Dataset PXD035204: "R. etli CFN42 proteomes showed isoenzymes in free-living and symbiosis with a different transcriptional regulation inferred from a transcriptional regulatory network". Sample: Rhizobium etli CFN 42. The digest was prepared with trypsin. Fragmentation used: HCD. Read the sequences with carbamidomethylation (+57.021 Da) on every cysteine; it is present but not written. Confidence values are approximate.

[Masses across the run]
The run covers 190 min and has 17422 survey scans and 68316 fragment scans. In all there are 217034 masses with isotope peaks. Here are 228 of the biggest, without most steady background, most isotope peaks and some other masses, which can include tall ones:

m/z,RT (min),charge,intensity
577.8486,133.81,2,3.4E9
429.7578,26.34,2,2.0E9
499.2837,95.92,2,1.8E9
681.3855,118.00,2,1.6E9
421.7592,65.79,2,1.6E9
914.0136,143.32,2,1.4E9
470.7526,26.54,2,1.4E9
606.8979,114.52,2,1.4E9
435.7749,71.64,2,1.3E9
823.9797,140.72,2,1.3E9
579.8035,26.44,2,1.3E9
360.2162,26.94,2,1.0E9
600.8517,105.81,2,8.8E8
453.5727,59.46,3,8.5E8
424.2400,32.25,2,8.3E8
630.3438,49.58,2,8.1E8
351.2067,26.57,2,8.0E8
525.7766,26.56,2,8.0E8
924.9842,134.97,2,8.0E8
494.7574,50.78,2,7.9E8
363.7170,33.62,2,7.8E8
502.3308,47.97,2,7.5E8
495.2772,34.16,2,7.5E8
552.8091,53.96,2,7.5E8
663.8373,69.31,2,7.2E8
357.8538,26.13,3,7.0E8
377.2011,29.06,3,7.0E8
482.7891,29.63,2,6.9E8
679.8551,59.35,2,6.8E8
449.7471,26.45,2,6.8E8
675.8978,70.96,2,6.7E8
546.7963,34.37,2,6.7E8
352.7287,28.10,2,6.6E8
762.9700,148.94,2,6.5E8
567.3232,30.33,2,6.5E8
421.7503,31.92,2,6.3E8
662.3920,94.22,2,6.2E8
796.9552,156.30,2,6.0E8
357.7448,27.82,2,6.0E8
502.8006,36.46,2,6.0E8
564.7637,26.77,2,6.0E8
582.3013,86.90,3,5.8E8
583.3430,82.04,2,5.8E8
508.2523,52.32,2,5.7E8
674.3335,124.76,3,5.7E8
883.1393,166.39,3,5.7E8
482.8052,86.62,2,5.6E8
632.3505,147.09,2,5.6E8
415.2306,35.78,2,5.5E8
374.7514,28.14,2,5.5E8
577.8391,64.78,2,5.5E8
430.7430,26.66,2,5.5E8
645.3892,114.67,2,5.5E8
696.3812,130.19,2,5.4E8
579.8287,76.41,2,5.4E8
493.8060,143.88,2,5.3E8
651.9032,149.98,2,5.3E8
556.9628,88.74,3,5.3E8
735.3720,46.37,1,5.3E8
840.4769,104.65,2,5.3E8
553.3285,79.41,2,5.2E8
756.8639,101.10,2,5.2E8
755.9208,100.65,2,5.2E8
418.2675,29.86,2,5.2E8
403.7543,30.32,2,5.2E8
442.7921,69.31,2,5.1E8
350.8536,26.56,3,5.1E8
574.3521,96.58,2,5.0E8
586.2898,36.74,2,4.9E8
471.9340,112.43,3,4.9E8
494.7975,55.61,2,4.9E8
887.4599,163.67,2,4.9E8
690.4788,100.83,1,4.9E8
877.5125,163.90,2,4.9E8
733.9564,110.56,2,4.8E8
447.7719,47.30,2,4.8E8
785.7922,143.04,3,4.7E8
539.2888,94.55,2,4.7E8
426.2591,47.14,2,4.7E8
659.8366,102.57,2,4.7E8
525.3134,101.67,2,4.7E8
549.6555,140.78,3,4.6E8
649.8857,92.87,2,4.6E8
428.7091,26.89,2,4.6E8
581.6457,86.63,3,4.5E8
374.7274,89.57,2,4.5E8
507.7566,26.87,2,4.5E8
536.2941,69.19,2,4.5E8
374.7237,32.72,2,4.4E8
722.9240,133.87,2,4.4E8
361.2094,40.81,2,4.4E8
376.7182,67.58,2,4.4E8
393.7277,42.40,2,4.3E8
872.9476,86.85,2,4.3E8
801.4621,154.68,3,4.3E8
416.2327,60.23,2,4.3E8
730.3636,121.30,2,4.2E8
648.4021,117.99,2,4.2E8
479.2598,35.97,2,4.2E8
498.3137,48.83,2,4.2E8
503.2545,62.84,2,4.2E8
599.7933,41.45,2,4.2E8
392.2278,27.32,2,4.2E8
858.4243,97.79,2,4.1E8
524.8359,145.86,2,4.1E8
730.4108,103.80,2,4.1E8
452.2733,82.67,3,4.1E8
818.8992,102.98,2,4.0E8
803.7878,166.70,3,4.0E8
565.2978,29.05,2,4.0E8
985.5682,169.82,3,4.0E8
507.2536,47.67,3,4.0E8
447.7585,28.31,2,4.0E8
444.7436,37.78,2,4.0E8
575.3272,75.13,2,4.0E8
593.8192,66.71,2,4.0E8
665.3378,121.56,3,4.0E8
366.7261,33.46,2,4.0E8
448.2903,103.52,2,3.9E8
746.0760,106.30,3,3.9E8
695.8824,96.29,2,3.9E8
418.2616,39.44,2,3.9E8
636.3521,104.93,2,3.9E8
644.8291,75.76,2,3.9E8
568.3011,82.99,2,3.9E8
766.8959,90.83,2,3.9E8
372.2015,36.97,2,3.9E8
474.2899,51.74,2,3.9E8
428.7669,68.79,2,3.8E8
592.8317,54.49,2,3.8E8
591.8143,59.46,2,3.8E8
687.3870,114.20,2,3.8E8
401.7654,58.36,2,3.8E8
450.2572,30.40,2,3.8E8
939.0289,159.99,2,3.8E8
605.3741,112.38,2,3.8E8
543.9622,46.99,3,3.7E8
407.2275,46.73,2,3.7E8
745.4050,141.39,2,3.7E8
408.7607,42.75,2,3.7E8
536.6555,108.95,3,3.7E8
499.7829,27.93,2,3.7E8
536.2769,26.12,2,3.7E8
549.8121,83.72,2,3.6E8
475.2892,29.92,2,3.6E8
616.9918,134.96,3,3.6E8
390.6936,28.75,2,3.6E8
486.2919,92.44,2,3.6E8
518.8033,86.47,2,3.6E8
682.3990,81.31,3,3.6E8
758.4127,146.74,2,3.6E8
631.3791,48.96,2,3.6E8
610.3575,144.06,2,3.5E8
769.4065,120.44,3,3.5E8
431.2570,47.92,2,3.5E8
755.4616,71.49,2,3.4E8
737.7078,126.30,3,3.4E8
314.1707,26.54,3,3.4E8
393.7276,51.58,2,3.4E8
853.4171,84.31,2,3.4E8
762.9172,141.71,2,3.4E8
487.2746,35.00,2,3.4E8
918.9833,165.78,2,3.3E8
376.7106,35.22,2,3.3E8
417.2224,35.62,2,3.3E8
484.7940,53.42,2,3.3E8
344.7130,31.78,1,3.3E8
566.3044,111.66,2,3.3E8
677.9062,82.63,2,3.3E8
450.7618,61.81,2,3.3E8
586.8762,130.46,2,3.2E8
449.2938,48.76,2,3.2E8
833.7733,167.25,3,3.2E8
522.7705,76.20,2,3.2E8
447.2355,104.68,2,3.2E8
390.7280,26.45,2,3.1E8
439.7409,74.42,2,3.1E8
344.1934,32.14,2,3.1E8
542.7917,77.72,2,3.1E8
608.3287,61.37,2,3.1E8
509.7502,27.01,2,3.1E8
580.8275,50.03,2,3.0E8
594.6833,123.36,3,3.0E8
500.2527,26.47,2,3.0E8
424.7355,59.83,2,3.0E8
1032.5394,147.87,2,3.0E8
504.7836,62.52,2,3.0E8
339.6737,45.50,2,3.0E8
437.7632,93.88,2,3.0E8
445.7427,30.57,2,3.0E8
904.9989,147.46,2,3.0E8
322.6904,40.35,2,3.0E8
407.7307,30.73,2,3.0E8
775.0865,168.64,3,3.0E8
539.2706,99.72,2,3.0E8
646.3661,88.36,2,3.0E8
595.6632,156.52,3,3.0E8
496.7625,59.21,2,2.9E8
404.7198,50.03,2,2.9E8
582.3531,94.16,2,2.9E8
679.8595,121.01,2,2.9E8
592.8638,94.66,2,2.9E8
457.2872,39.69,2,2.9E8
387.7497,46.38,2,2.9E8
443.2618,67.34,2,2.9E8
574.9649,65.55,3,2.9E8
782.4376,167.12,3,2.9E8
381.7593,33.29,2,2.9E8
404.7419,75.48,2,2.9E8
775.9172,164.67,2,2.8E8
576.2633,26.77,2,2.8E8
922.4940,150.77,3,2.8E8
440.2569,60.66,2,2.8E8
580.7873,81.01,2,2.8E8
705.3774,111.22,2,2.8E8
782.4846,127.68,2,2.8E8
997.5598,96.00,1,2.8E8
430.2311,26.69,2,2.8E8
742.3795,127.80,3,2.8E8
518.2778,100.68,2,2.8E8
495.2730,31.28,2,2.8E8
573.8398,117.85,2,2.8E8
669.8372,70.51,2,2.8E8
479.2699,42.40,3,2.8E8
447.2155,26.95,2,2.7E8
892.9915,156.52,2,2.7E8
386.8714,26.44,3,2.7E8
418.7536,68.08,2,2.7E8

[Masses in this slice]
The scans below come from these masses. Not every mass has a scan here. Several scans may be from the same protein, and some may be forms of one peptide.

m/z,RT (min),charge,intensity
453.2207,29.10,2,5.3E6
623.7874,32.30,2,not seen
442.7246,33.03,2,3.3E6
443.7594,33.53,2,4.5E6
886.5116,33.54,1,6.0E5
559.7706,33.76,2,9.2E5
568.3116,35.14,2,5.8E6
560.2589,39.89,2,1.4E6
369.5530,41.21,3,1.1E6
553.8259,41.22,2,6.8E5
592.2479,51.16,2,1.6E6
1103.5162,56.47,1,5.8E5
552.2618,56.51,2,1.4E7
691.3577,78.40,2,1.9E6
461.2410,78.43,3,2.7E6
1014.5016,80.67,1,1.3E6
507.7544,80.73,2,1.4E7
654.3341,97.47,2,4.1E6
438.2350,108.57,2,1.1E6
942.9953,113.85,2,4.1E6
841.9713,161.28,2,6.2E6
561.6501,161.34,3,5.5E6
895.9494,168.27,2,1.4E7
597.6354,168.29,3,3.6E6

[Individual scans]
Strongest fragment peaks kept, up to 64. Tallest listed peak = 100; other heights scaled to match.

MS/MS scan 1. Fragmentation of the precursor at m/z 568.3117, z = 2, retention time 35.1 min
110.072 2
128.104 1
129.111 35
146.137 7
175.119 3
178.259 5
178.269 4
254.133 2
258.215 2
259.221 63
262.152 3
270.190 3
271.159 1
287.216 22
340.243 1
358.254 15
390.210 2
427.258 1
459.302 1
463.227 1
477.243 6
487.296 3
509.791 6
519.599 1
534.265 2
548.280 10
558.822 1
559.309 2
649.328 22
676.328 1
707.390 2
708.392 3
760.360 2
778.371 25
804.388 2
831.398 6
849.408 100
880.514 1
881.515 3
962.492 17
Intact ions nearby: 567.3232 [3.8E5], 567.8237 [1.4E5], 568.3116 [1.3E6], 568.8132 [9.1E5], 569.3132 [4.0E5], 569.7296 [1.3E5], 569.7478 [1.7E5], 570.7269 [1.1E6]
Peptide matches: unknown

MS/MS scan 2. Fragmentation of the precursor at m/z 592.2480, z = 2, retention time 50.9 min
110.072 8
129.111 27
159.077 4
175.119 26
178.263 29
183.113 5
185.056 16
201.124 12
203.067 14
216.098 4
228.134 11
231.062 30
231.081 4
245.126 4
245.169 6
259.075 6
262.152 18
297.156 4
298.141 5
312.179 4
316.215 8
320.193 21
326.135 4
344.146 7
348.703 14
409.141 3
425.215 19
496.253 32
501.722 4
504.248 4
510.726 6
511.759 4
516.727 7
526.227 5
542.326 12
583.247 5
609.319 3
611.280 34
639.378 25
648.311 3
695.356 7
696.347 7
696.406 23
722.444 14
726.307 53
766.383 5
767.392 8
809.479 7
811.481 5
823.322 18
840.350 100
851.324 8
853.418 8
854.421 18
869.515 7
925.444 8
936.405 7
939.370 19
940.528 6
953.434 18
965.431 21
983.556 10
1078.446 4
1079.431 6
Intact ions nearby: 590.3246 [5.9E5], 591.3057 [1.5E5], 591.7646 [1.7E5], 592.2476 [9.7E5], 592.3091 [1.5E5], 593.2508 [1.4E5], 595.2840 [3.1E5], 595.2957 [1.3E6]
Peptide matches: {"DDLNDDAYSR": "firm, 99%"}
Assigned peaks: 840.350 (y7); 726.307 (y6); 611.280 (y5); 496.253 (y4); 231.062 (b2); 175.119 (y1); 425.215 (y3); 262.152 (y2); 953.434 (y8); 823.322 (y7-NH3); 203.067 (a2); 228.134 (int(LN)); 936.405 (y8-NH3); 344.146 (b3); 583.247 (p-H2O(2+)); 326.135 (b3-H2O); 245.126 (y2-NH3)

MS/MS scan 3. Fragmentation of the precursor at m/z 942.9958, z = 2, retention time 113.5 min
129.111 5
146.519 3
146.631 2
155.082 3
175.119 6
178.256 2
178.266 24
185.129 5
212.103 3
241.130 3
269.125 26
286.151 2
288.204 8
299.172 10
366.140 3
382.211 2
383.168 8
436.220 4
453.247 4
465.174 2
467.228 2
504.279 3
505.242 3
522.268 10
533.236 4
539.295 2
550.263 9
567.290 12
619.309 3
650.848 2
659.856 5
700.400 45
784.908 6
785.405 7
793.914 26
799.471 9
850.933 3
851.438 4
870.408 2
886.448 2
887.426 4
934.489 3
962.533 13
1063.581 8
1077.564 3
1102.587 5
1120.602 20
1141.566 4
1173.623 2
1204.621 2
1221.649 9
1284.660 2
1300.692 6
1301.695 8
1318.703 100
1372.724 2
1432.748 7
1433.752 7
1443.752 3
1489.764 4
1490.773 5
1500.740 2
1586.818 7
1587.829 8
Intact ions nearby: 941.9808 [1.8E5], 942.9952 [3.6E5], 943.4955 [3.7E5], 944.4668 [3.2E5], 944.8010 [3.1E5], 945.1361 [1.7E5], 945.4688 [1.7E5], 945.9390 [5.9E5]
Peptide matches: {"IANPGNPTGTYVPVSEIR": "firm, 99%"}
Assigned peaks: 1318.703 (y12); 700.400 (y6); 269.125 (int(NPG)); 793.914 (y15(2+)); 1120.602 (y10); 962.533 (y8); 567.290 (b6); 299.172 (b3); 799.471 (y7); 550.263 (b6-NH3); 1221.649 (y11); 1301.695 (y12-H2O+i); 288.204 (y2); 383.168 (int(NPGN)); 1587.829 (y15+i); 1063.581 (y9); 1586.818 (y15); 785.405 (y15-NH3(2+)); 1433.752 (y13+i); 1432.748 (y13); 175.119 (y1); 1300.692 (y12-H2O); 784.908 (y15-H2O(2+)); 659.856 (y12(2+)); 185.129 (b2); 1490.773 (y14+i); 1102.587 (y10-H2O); 453.247 (b5); 1489.764 (y14); 436.220 (b5-NH3); 851.438 (y16(2+)+i); 619.309 (int(PTGTYV)); 934.489 (p-NH3(2+)); 212.103 (int(NP)); 850.933 (y16(2+)); 504.279 (y4); 155.082 (int(PG)); 886.448 (y17(2+)); 467.228 (int(PGNPT)); 539.295 (a6); 1204.621 (y11-NH3); 650.848 (y12-H2O(2+))

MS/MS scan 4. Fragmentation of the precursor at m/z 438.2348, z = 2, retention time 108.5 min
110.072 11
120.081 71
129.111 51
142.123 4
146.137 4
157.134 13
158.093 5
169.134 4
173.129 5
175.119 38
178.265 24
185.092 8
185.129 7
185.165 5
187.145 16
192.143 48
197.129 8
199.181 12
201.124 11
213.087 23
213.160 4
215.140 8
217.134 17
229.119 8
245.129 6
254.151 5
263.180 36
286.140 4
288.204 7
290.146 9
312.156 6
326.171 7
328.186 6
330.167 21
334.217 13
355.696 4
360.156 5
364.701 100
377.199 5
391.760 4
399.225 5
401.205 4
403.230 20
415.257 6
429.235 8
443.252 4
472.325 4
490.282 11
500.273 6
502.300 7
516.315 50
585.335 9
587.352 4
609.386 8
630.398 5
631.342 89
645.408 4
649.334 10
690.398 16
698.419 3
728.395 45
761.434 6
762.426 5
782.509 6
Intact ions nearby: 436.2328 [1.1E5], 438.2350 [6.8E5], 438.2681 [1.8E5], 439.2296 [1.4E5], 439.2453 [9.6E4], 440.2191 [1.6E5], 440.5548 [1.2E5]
Peptide matches: {"FPDLIDR": "firm, 99%"}
Assigned peaks: 364.701 (y6(2+)); 631.342 (y5); 120.081 (imm. F); 516.315 (y4); 728.395 (y6); 175.119 (y1); 213.087 (int(PD)); 403.230 (y3); 217.134 (a2); 201.124 (int(DL-CO)); 290.146 (y2); 185.092 (int(PD-CO)); 229.119 (int(DL)); 326.171 (int(PDL)); 245.129 (b2); 360.156 (b3); 158.093 (y1-NH3); 355.696 (y6-H2O(2+))

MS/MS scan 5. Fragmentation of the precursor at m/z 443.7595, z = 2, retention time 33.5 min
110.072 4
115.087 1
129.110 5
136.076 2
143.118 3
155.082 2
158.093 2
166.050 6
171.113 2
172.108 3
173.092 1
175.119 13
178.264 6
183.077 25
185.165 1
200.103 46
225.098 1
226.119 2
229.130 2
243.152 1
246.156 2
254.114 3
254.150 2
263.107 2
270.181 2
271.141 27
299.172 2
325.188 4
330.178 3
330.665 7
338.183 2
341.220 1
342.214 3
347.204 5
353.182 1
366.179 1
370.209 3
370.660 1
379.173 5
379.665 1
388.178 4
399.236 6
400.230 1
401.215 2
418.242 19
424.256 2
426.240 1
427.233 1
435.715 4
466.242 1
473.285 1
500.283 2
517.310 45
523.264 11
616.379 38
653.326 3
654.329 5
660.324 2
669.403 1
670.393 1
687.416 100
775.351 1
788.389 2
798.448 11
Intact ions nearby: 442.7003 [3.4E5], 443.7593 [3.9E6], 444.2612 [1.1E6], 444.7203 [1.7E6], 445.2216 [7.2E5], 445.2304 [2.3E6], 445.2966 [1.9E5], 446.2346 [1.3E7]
Peptide matches: {"AQAVVATAR": "firm, 99%"}
Assigned peaks: 687.416 (y7); 200.103 (b2); 517.310 (y5); 616.379 (y6); 271.141 (b3); 183.077 (b2-NH3); 418.242 (y4); 175.119 (y1); 798.448 (y8-NH3); 399.236 (y8-H2O(2+)); 347.204 (y3); 254.114 (b3-NH3); 370.209 (b4); 330.178 (y3-NH3); 172.108 (a2); 342.214 (a4); 143.118 (int(AV-CO)); 158.093 (y1-NH3); 401.215 (y4-NH3); 155.082 (int(AT-H2O)); 246.156 (y2); 171.113 (int(AV)); 229.130 (y2-NH3); 500.283 (y5-NH3); 270.181 (int(AVV)); 299.172 (int(QAV)); 341.220 (int(AVVA)); 173.092 (int(AT)); 400.230 (y4-H2O); 670.393 (y7-NH3); 353.182 (b4-NH3); 669.403 (y7-H2O)

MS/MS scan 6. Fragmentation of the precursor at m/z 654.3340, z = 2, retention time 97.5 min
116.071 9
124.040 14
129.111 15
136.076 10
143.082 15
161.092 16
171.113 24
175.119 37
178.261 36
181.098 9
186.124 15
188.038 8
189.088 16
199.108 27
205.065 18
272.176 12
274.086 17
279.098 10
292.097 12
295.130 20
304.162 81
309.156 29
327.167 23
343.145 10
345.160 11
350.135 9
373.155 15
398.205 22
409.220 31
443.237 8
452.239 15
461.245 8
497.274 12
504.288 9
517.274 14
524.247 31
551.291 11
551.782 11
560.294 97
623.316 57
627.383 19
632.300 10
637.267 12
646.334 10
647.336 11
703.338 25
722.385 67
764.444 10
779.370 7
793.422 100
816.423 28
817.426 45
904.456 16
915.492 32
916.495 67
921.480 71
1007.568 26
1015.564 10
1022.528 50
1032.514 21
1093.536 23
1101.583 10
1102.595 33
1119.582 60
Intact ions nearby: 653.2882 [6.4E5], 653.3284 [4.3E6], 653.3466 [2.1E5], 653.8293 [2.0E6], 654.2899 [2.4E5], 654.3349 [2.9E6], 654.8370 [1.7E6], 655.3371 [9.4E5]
Peptide matches: {"STPTQAVVDSFR": "firm, 99%"}
Assigned peaks: 793.422 (y7); 560.294 (y10(2+)); 921.480 (y8); 722.385 (y6); 1119.582 (y10); 623.316 (y5); 1022.528 (y9); 175.119 (y1); 524.247 (y4); 409.220 (y3); 309.156 (int(PTQ-H2O)); 199.108 (int(TP)); 171.113 (int(AV)); 327.167 (int(PTQ)); 398.205 (int(PTQA)); 189.088 (b2); 904.456 (y8-NH3); 161.092 (a2); 452.239 (y8-H2O(2+)); 497.274 (int(PTQAV)); 551.291 (y10-H2O(2+)); 551.782 (y10-NH3(2+)); 181.098 (int(TP-H2O)); 350.135 (int(DSF)); 461.245 (y8(2+))
Probably mixed in: GM[+15.9949]SVVIADLGGDR [z=2] - 205.065 (b2); 292.097 (b3); 517.274 (y5); 632.300 (y6); 703.338 (y7); 816.423 (y8); 915.492 (y9)

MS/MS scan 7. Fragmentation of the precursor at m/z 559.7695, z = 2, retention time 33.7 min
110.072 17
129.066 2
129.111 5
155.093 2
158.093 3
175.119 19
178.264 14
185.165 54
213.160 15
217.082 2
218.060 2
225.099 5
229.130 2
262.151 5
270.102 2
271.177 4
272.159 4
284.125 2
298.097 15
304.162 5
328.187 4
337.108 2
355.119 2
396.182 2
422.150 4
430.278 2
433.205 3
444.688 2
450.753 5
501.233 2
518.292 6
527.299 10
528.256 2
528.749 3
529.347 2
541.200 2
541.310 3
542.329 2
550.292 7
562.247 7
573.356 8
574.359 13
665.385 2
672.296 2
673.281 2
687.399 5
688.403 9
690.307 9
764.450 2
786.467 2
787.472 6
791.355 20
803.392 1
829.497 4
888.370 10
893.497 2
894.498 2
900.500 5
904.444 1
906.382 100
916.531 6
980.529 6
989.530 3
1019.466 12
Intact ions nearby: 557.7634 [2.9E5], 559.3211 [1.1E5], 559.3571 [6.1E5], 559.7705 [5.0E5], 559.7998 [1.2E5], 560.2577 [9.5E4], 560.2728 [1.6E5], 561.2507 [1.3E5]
Peptide matches: {"VIDTQEEER": "firm, 99%"}
Assigned peaks: 906.382 (y7); 185.165 (a2); 791.355 (y6); 175.119 (y1); 213.160 (b2); 1019.466 (y8); 888.370 (y7-H2O); 690.307 (y5); 562.247 (y4); 304.162 (y2); 328.187 (b3); 433.205 (y3); 158.093 (y1-NH3); 501.233 (y8-H2O(2+)); 673.281 (y5-NH3); 672.296 (y5-H2O); 444.688 (y7-H2O(2+)); 217.082 (int(DT)); 396.182 (y6(2+))

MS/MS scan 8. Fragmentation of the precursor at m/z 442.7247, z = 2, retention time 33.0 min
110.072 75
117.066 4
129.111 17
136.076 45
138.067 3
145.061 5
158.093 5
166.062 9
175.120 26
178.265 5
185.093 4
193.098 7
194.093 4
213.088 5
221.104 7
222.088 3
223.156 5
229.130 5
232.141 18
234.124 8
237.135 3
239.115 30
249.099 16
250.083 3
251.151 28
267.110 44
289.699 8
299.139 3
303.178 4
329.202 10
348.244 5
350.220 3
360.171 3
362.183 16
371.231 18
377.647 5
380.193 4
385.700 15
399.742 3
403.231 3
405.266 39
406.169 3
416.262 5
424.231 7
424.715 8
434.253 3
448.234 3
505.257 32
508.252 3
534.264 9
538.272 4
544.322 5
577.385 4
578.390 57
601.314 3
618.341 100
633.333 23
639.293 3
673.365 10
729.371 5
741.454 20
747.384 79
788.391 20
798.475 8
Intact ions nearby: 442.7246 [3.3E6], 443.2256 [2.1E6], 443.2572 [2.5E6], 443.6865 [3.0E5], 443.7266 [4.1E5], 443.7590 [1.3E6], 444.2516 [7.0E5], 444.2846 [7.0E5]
Peptide matches: {"HELGAMAR": "firm, 99%"}
Assigned peaks: 618.341 (y6); 747.384 (y7); 110.072 (imm. H); 267.110 (b2); 505.257 (y5); 239.115 (a2); 175.120 (y1); 249.099 (b2-H2O); 362.183 (b3-H2O); 729.371 (y7-H2O); 158.093 (y1-NH3); 229.130 (y2-NH3); 380.193 (b3); 360.171 (y3-NH3); 448.234 (y4); 601.314 (y6-NH3); 508.252 (b5); 639.293 (b6)

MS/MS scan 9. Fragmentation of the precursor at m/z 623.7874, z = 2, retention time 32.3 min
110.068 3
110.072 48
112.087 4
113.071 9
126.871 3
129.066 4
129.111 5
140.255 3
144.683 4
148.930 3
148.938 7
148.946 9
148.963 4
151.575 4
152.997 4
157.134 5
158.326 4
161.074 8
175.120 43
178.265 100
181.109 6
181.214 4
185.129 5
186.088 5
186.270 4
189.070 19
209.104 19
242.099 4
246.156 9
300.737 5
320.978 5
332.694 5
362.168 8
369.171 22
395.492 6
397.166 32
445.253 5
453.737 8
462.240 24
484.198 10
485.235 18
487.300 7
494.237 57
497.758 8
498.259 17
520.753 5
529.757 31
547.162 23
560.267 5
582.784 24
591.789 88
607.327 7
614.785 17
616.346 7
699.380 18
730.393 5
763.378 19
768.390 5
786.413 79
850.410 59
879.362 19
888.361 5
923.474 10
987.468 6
Peptide matches: {"GMAHSM[+15.9949]EQLAR": "firm, 99%"}
Assigned peaks: 591.789 (p-CH4SO(2+)); 786.413 (y7-CH4SO); 850.410 (y7); 494.237 (y8(2+)); 110.072 (imm. H); 175.120 (y1); 397.166 (b4); 529.757 (y9(2+)); 462.240 (y8-CH4SO(2+)); 369.171 (a4); 189.070 (b2); 763.378 (y6); 485.235 (y8-H2O(2+)); 699.380 (y6-CH4SO); 614.785 (p-H2O(2+)); 923.474 (y8-CH4SO); 484.198 (b5); 246.156 (y2); 161.074 (a2); 497.758 (y9-CH4SO(2+)); 616.346 (y5); 487.300 (y4); 987.468 (y8); 520.753 (y9-H2O(2+)); 242.099 (b3-H2O); 112.087 (imm. R-NH3)

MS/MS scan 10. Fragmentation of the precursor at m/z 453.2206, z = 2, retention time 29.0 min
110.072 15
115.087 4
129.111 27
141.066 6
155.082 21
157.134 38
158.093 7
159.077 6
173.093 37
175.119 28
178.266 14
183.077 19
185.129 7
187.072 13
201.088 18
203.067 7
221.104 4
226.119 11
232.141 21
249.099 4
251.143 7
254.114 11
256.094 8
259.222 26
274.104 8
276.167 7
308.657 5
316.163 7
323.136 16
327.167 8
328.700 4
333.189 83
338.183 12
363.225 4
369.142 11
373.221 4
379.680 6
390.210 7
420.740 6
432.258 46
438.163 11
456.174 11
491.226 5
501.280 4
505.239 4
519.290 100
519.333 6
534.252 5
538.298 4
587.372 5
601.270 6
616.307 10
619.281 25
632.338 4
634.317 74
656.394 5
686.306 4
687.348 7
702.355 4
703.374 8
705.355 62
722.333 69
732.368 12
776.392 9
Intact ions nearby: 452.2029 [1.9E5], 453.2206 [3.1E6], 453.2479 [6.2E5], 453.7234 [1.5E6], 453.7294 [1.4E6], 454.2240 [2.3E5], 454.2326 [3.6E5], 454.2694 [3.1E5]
Peptide matches: {"EAADSVTGR": "firm, 99%"}
Assigned peaks: 519.290 (y5); 333.189 (y3); 634.317 (y6); 705.355 (y7); 432.258 (y4); 173.093 (a2); 175.119 (y1); 232.141 (y2); 183.077 (b2-H2O); 201.088 (b2); 187.072 (int(AD)); 456.174 (b5-H2O); 254.114 (b3-H2O); 369.142 (b4-H2O); 616.307 (y6-H2O); 776.392 (y8); 256.094 (int(ADS-H2O)); 274.104 (int(ADS)); 687.348 (y7-H2O); 316.163 (y3-NH3); 158.093 (y1-NH3); 251.143 (y5-H2O(2+)); 203.067 (int(DS)); 141.066 (int(TG-H2O)); 159.077 (int(TG)); 308.657 (y6-H2O(2+)); 501.280 (y5-H2O)

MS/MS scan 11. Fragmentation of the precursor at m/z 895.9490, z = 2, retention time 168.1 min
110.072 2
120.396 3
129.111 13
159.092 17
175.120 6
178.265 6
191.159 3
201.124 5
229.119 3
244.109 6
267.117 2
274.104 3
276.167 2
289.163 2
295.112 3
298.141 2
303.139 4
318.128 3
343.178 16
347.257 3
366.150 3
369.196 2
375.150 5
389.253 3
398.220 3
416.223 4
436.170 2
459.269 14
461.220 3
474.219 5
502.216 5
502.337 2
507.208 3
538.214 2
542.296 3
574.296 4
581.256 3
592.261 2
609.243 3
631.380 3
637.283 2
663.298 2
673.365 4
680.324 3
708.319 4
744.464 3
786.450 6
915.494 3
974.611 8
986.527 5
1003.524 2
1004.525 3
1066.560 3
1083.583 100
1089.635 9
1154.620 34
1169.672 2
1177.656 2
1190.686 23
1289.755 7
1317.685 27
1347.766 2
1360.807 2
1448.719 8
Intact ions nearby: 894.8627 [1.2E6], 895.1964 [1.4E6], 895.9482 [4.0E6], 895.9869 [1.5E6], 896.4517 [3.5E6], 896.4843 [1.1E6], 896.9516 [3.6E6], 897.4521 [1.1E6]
Peptide matches: {"VGWMYAPAEIVDAVNR": "firm, 99%"}
Assigned peaks: 1083.583 (y10); 1154.620 (y11); 1317.685 (y12); 159.092 (imm. W); 343.178 (b3); 459.269 (y4); 1448.719 (y13); 244.109 (int(GW)); 786.450 (y7); 175.120 (y1); 375.150 (int(GWM)); 986.527 (y9); 474.219 (b4); 673.365 (y6); 708.319 (b6); 574.296 (y5); 915.494 (y8); 1066.560 (y10-NH3); 366.150 (int(MYA)); 680.324 (a6); 295.112 (int(MY)); 318.128 (int(WM)); 542.296 (y10(2+)); 298.141 (int(PAE)); 289.163 (y2); 267.117 (int(MY-CO)); 637.283 (b5); 538.214 (int(GWMY))

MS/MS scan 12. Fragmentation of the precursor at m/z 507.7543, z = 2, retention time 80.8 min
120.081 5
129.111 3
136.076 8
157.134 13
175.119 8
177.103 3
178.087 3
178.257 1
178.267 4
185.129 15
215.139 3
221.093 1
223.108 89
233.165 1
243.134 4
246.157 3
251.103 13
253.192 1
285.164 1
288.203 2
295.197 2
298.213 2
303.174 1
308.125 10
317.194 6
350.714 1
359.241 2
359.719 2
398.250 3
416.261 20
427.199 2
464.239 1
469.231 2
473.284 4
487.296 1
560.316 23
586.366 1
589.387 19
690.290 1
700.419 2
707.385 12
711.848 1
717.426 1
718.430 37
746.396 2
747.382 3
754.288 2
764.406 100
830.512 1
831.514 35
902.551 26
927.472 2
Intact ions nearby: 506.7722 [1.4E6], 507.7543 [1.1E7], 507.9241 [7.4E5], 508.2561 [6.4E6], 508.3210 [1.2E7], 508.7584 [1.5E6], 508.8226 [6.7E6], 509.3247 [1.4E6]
Peptide matches: {"SYGFSNALR": "firm, 99%"}
Assigned peaks: 764.406 (y7); 223.108 (a2); 560.316 (y5); 185.129 (int(AL)); 157.134 (int(AL-CO)); 251.103 (b2); 707.385 (y6); 308.125 (b3); 136.076 (imm. Y); 175.119 (y1); 120.081 (imm. F); 473.284 (y4); 747.382 (y7-NH3); 746.396 (y7-H2O); 288.203 (y2); 359.241 (y3); 927.472 (y8); 221.093 (int(YG)); 464.239 (y8(2+))

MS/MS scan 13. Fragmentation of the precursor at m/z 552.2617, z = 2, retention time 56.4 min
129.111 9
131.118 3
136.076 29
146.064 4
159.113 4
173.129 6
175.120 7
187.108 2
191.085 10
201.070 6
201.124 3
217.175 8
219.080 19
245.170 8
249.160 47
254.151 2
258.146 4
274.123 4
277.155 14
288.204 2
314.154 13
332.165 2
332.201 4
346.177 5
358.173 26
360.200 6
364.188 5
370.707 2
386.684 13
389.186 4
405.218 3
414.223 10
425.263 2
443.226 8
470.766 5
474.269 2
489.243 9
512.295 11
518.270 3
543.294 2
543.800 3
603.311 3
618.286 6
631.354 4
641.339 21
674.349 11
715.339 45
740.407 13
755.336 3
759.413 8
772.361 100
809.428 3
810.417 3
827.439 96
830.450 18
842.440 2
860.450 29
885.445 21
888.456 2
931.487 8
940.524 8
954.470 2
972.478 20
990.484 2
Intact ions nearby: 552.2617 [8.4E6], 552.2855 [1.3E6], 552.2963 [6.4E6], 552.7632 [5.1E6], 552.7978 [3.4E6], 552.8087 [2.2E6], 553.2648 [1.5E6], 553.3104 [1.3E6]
Peptide matches: {"MSIGPEEANR": "firm, 99%"}
Assigned peaks: 772.361 (y7); 715.339 (y6); 358.173 (y6(2+)); 885.445 (y8); 972.478 (y9); 219.080 (b2); 314.154 (b3-H2O); 386.684 (y7(2+)); 191.085 (a2); 489.243 (y4); 443.226 (y8(2+)); 175.120 (y1); 201.070 (b2-H2O); 173.129 (int(SI-CO)); 360.200 (y3); 618.286 (y5); 258.146 (int(SIG)); 389.186 (b4); 755.336 (y7-NH3); 201.124 (int(SI)); 332.165 (b3); 954.470 (y9-H2O)
Probably mixed in: YLSVESHIR [z=2] - 277.155 (b2); 288.204 (y2); 364.188 (b3); 425.263 (y3); 512.295 (y4); 641.339 (y5); 740.407 (y6); 827.439 (y7); 940.524 (y8)

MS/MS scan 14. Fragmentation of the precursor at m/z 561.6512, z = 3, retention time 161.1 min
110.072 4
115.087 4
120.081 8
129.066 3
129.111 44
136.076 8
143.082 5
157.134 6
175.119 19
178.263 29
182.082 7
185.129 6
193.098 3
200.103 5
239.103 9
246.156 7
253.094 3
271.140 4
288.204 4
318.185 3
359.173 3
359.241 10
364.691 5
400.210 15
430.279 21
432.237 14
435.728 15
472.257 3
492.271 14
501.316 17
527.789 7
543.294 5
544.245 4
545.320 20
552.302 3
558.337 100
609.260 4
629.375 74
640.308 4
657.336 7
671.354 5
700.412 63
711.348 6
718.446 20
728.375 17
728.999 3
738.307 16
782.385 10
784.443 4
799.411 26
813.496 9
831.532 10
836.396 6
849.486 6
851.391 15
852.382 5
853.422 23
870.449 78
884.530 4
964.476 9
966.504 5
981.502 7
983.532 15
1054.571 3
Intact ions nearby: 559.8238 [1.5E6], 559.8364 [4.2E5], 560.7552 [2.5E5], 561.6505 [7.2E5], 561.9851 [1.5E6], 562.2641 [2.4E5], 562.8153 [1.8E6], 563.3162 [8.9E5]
Peptide matches: {"APFNLNAAAIAAGAAAIR": "firm, 98%"}
Assigned peaks: 558.337 (y6); 870.449 (b9); 629.375 (y7); 700.412 (y8); 799.411 (b8); 853.422 (b9-NH3); 430.279 (y4); 175.119 (y1); 501.316 (y5); 728.375 (b7); 983.532 (b10); 359.241 (y3); 782.385 (b8-NH3); 813.496 (y9); 120.081 (imm. F); 657.336 (b6); 157.134 (int(AI-CO)); 185.129 (int(AI)); 711.348 (b7-NH3); 200.103 (int(AAG)); 966.504 (b10-NH3); 143.082 (int(AA)); 543.294 (b5); 884.530 (y10); 115.087 (int(AA-CO)); 288.204 (y2); 271.140 (int(AAGA)); 640.308 (b6-NH3); 1054.571 (b11); 359.173 (int(PFN)); 472.257 (int(PFNL)); 129.066 (int(AG))

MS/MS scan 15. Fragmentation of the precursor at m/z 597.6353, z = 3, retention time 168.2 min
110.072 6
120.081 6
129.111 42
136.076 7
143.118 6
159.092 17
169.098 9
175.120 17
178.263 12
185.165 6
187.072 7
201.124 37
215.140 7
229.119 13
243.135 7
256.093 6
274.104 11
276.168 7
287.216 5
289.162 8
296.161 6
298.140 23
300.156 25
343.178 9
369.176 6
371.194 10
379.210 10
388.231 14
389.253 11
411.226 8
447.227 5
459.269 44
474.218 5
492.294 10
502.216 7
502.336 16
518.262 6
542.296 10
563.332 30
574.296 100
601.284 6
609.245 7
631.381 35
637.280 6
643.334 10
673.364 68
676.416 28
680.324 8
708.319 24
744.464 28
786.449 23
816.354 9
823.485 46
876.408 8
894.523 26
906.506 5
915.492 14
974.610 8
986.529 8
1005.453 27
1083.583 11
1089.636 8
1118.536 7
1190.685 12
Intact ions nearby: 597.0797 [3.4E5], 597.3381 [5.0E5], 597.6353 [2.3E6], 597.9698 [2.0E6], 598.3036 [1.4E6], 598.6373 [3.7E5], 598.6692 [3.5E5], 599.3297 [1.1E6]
The same neutral mass as scan 11, at another charge and at about the same time. The peaks in common include that scan's y4, y5, y6, y7, y8, y9, y10 and y10(2+).
Peptide matches: {"VGWMYAPAEIVDAVNR": "firm, 99%"}
Assigned peaks: 574.296 (y5); 673.364 (y6); 459.269 (y4); 1005.453 (b9); 708.319 (b6); 298.140 (int(PAE)); 786.449 (y7); 159.092 (imm. W); 175.120 (y1); 388.231 (y3); 915.492 (y8); 1083.583 (y10); 542.296 (y10(2+)); 343.178 (b3); 169.098 (int(AP)); 680.324 (a6); 289.162 (y2); 986.529 (y9); 876.408 (b8); 411.226 (int(PAEI)); 136.076 (imm. Y); 1118.536 (b10); 215.140 (int(EI-CO)); 243.135 (int(EI)); 369.176 (int(APAE)); 637.280 (b5); 474.218 (b4)
Probably mixed in: ADLAFIAIGFR [z=2] - 187.072 (b2); 300.156 (b3); 371.194 (b4); 379.210 (y3); 492.294 (y4); 518.262 (b5); 563.332 (y5); 676.416 (y6); 823.485 (y7); 894.523 (y8)

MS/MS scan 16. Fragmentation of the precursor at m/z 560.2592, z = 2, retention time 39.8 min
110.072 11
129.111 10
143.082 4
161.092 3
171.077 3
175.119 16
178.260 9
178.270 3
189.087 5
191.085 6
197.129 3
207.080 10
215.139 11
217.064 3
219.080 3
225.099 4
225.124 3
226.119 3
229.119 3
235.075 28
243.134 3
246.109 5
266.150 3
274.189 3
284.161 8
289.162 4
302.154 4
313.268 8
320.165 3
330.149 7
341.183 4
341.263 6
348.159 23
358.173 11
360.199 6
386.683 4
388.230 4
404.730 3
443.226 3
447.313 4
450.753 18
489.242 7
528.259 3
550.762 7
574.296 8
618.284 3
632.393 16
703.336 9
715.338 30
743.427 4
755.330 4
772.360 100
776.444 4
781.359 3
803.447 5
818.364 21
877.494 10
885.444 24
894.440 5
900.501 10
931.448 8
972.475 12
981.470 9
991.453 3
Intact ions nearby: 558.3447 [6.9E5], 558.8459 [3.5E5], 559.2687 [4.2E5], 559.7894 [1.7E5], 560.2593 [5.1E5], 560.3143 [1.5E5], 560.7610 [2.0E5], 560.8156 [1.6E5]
Against scan 13, the neutral mass is about 15.99 Da heavier. Shared peaks include scan 13's y5, y6, y6(2+), y7, y7(2+), y8, y8(2+) and y9. Moved by the same mass: that scan's b2 to 235.075, b3 to 348.159.
Peptide matches: {"M[+15.9949]SIGPEEANR": "firm, 99%"}
Assigned peaks: 772.360 (y7); 715.338 (y6); 235.075 (b2); 885.444 (y8); 348.159 (b3); 175.119 (y1); 972.475 (y9); 358.173 (y6(2+)); 207.080 (a2); 284.161 (b3-CH4SO); 330.149 (b3-H2O); 489.242 (y4); 360.199 (y3); 386.683 (y7(2+)); 755.330 (y7-NH3); 341.183 (b4-CH4SO); 289.162 (y2); 618.284 (y5); 217.064 (b2-H2O); 171.077 (b2-CH4SO); 443.226 (y8(2+)); 528.259 (p-CH4SO(2+)); 320.165 (a3)

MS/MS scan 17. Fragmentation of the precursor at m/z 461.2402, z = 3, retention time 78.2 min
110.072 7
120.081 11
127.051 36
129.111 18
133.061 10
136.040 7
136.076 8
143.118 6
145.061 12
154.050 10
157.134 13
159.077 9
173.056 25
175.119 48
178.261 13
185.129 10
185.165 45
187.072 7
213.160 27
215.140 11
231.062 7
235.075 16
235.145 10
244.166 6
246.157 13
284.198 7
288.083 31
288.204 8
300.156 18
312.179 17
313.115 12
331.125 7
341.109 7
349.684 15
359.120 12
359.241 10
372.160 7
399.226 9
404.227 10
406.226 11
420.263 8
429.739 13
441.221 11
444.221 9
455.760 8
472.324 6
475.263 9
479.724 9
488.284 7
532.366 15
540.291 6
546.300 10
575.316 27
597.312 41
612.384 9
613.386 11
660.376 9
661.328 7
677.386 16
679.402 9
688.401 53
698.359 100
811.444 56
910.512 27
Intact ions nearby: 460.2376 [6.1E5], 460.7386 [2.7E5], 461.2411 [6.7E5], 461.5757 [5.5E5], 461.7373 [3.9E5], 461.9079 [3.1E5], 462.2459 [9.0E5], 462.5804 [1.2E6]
Peptide matches: {"GDDAIVITGVEHR": "firm, 99%"}
Assigned peaks: 698.359 (y6); 811.444 (y7); 175.119 (y1); 185.165 (int(IV-CO)); 597.312 (y5); 288.083 (b3); 213.160 (int(IV)); 910.512 (y8); 173.056 (b2); 300.156 (int(DAI)); 312.179 (y2); 349.684 (y6(2+)); 157.134 (int(AI-CO)); 359.120 (b4); 145.061 (a2); 406.226 (y7(2+)); 441.221 (y3); 215.140 (int(IT)); 185.129 (int(AI)); 159.077 (int(TG)); 399.226 (int(DAIV)); 455.760 (y8(2+)); 331.125 (a4); 110.072 (imm. H); 187.072 (int(DA)); 231.062 (int(DD)); 341.109 (b4-H2O); 284.198 (int(AIV)); 540.291 (y4)

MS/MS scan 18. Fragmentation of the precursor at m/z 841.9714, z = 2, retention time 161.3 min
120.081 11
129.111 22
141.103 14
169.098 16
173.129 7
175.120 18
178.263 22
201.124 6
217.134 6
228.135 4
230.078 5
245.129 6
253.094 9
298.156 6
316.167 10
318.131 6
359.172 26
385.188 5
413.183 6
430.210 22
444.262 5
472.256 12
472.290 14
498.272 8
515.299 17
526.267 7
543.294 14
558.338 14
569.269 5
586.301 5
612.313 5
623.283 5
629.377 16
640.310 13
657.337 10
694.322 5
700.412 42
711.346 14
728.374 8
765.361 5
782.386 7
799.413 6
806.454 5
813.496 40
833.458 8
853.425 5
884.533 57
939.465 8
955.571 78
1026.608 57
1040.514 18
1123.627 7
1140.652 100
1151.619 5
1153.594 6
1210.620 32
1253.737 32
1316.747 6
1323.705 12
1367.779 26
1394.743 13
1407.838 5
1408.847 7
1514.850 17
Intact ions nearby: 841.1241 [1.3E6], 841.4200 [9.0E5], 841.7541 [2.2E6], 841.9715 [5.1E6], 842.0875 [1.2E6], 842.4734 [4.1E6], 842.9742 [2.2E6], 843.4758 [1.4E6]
The same neutral mass as scan 14, at another charge and at about the same time. Shared peaks include scan 14's b7, b8, y1, y6, y7, y8, y9 and y10.
Peptide matches: {"APFNLNAAAIAAGAAAIR": "firm, 99%"}
Assigned peaks: 1140.652 (y13); 955.571 (y11); 884.533 (y10); 1026.608 (y12); 700.412 (y8); 813.496 (y9); 1253.737 (y14); 359.172 (int(PFN)); 1367.779 (y15); 430.210 (b4); 175.120 (y1); 515.299 (a5); 1514.850 (y16); 629.377 (y7); 169.098 (b2); 543.294 (b5); 141.103 (a2); 558.338 (y6); 711.346 (b7-NH3); 640.310 (b6-NH3); 472.256 (int(PFNL)); 120.081 (imm. F); 657.337 (b6); 316.167 (b3); 728.374 (b7); 833.458 (p-NH3(2+)); 1123.627 (y13-NH3); 526.267 (b5-NH3); 782.386 (b8-NH3); 413.183 (b4-NH3); 217.134 (int(PF-CO)); 298.156 (b3-H2O); 245.129 (int(PF)); 799.413 (b8); 853.425 (b9-NH3); 586.301 (int(PFNLN)); 806.454 (y17(2+)); 228.135 (int(NL))

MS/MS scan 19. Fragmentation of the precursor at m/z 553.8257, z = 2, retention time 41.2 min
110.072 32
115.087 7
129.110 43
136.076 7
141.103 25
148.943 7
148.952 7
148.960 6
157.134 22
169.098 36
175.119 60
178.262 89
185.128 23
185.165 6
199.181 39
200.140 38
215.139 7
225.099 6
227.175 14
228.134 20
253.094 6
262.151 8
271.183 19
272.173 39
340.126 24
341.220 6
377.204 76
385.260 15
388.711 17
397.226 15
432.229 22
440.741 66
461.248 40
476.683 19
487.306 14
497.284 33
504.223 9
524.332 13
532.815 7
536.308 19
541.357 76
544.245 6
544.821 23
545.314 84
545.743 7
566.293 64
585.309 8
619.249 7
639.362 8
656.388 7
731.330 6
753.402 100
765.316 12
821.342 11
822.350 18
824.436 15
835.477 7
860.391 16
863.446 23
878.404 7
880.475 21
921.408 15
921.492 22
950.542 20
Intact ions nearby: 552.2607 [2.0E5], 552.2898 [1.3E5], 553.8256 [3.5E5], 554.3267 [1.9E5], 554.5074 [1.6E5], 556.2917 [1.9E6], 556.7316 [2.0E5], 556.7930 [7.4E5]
Peptide matches: {"LLSHDLRPR": "firm, 99%"}
Assigned peaks: 545.314 (p-NH3(2+)); 541.357 (y4); 440.741 (y7(2+)); 566.293 (b5); 175.119 (y1); 199.181 (a2); 272.173 (y2); 497.284 (y8(2+)); 110.072 (imm. H); 340.126 (int(SHD)); 863.446 (y7-NH3); 544.821 (p-H2O(2+)); 432.229 (y7-NH3(2+)); 880.475 (y7); 271.183 (y4(2+)); 388.711 (y6-NH3(2+)); 397.226 (y6(2+)); 227.175 (b2); 524.332 (y4-NH3); 639.362 (y5-NH3); 656.388 (y5); 835.477 (b7); 253.094 (int(HD)); 225.099 (int(SH))

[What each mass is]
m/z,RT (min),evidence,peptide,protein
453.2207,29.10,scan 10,EAADSVTGR,Probable homocysteine S-methyltransferase protein (Q2K1K9)
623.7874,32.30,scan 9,GMAHSM[+15.9949]EQLAR,mcpB
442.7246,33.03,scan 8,HELGAMAR,mcpB
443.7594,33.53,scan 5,AQAVVATAR,mcpB
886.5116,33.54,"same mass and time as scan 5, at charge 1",AQAVVATAR,mcpB
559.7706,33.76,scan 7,VIDTQEEER,mctS
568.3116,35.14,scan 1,unlabelled,-
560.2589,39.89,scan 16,M[+15.9949]SIGPEEANR,hisCch2
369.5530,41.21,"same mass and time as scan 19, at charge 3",LLSHDLRPR,mctS
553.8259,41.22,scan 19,LLSHDLRPR,mctS
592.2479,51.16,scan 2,DDLNDDAYSR,Probable homocysteine S-methyltransferase protein (Q2K1K9)
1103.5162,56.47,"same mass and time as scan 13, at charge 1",MSIGPEEANR,hisCch2
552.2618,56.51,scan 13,MSIGPEEANR,hisCch2
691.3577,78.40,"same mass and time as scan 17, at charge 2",GDDAIVITGVEHR,mcpB
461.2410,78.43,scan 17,GDDAIVITGVEHR,mcpB
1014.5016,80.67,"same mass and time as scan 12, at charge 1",SYGFSNALR,hisCch2
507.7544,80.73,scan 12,SYGFSNALR,hisCch2
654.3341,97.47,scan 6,STPTQAVVDSFR,mcpB
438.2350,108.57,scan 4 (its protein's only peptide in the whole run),FPDLIDR,"Probable transcriptional regulator protein, TetR family (Q2JZ09) (rests on one peptide)"
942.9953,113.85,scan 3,IANPGNPTGTYVPVSEIR,hisCch2
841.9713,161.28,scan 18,APFNLNAAAIAAGAAAIR,hisCch2
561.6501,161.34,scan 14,APFNLNAAAIAAGAAAIR,hisCch2
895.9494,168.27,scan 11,VGWMYAPAEIVDAVNR,hisCch2
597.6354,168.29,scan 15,VGWMYAPAEIVDAVNR,hisCch2

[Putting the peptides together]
- Scans 2 and 10: 2 peptides of Probable homocysteine S-methyltransferase protein (RHE_PC00163, Q2K1K9). These scans cover residues 88-96 and 260-269 of its 302 residues.
- Scans 3, 11, 12, 13, 14, 15, 16 and 18: 5 peptides of Histidinol-phosphate aminotransferase (hisCch2, Q2K3M8). These scans cover residues 155-172, 229-244, 247-264 and 333-351 of its 365 residues.
- Scans 5, 6, 8, 9 and 17: 5 peptides of Methyl-accepting chemotaxis protein (mcpB, Q2JYZ7). These scans cover residues 75-86, 326-357 and 508-516 of its 714 residues.
- Scans 7 and 19: 2 peptides of histidine kinase (mctS, Q2K1K2). These scans cover residues 243-251 and 307-315 of its 461 residues.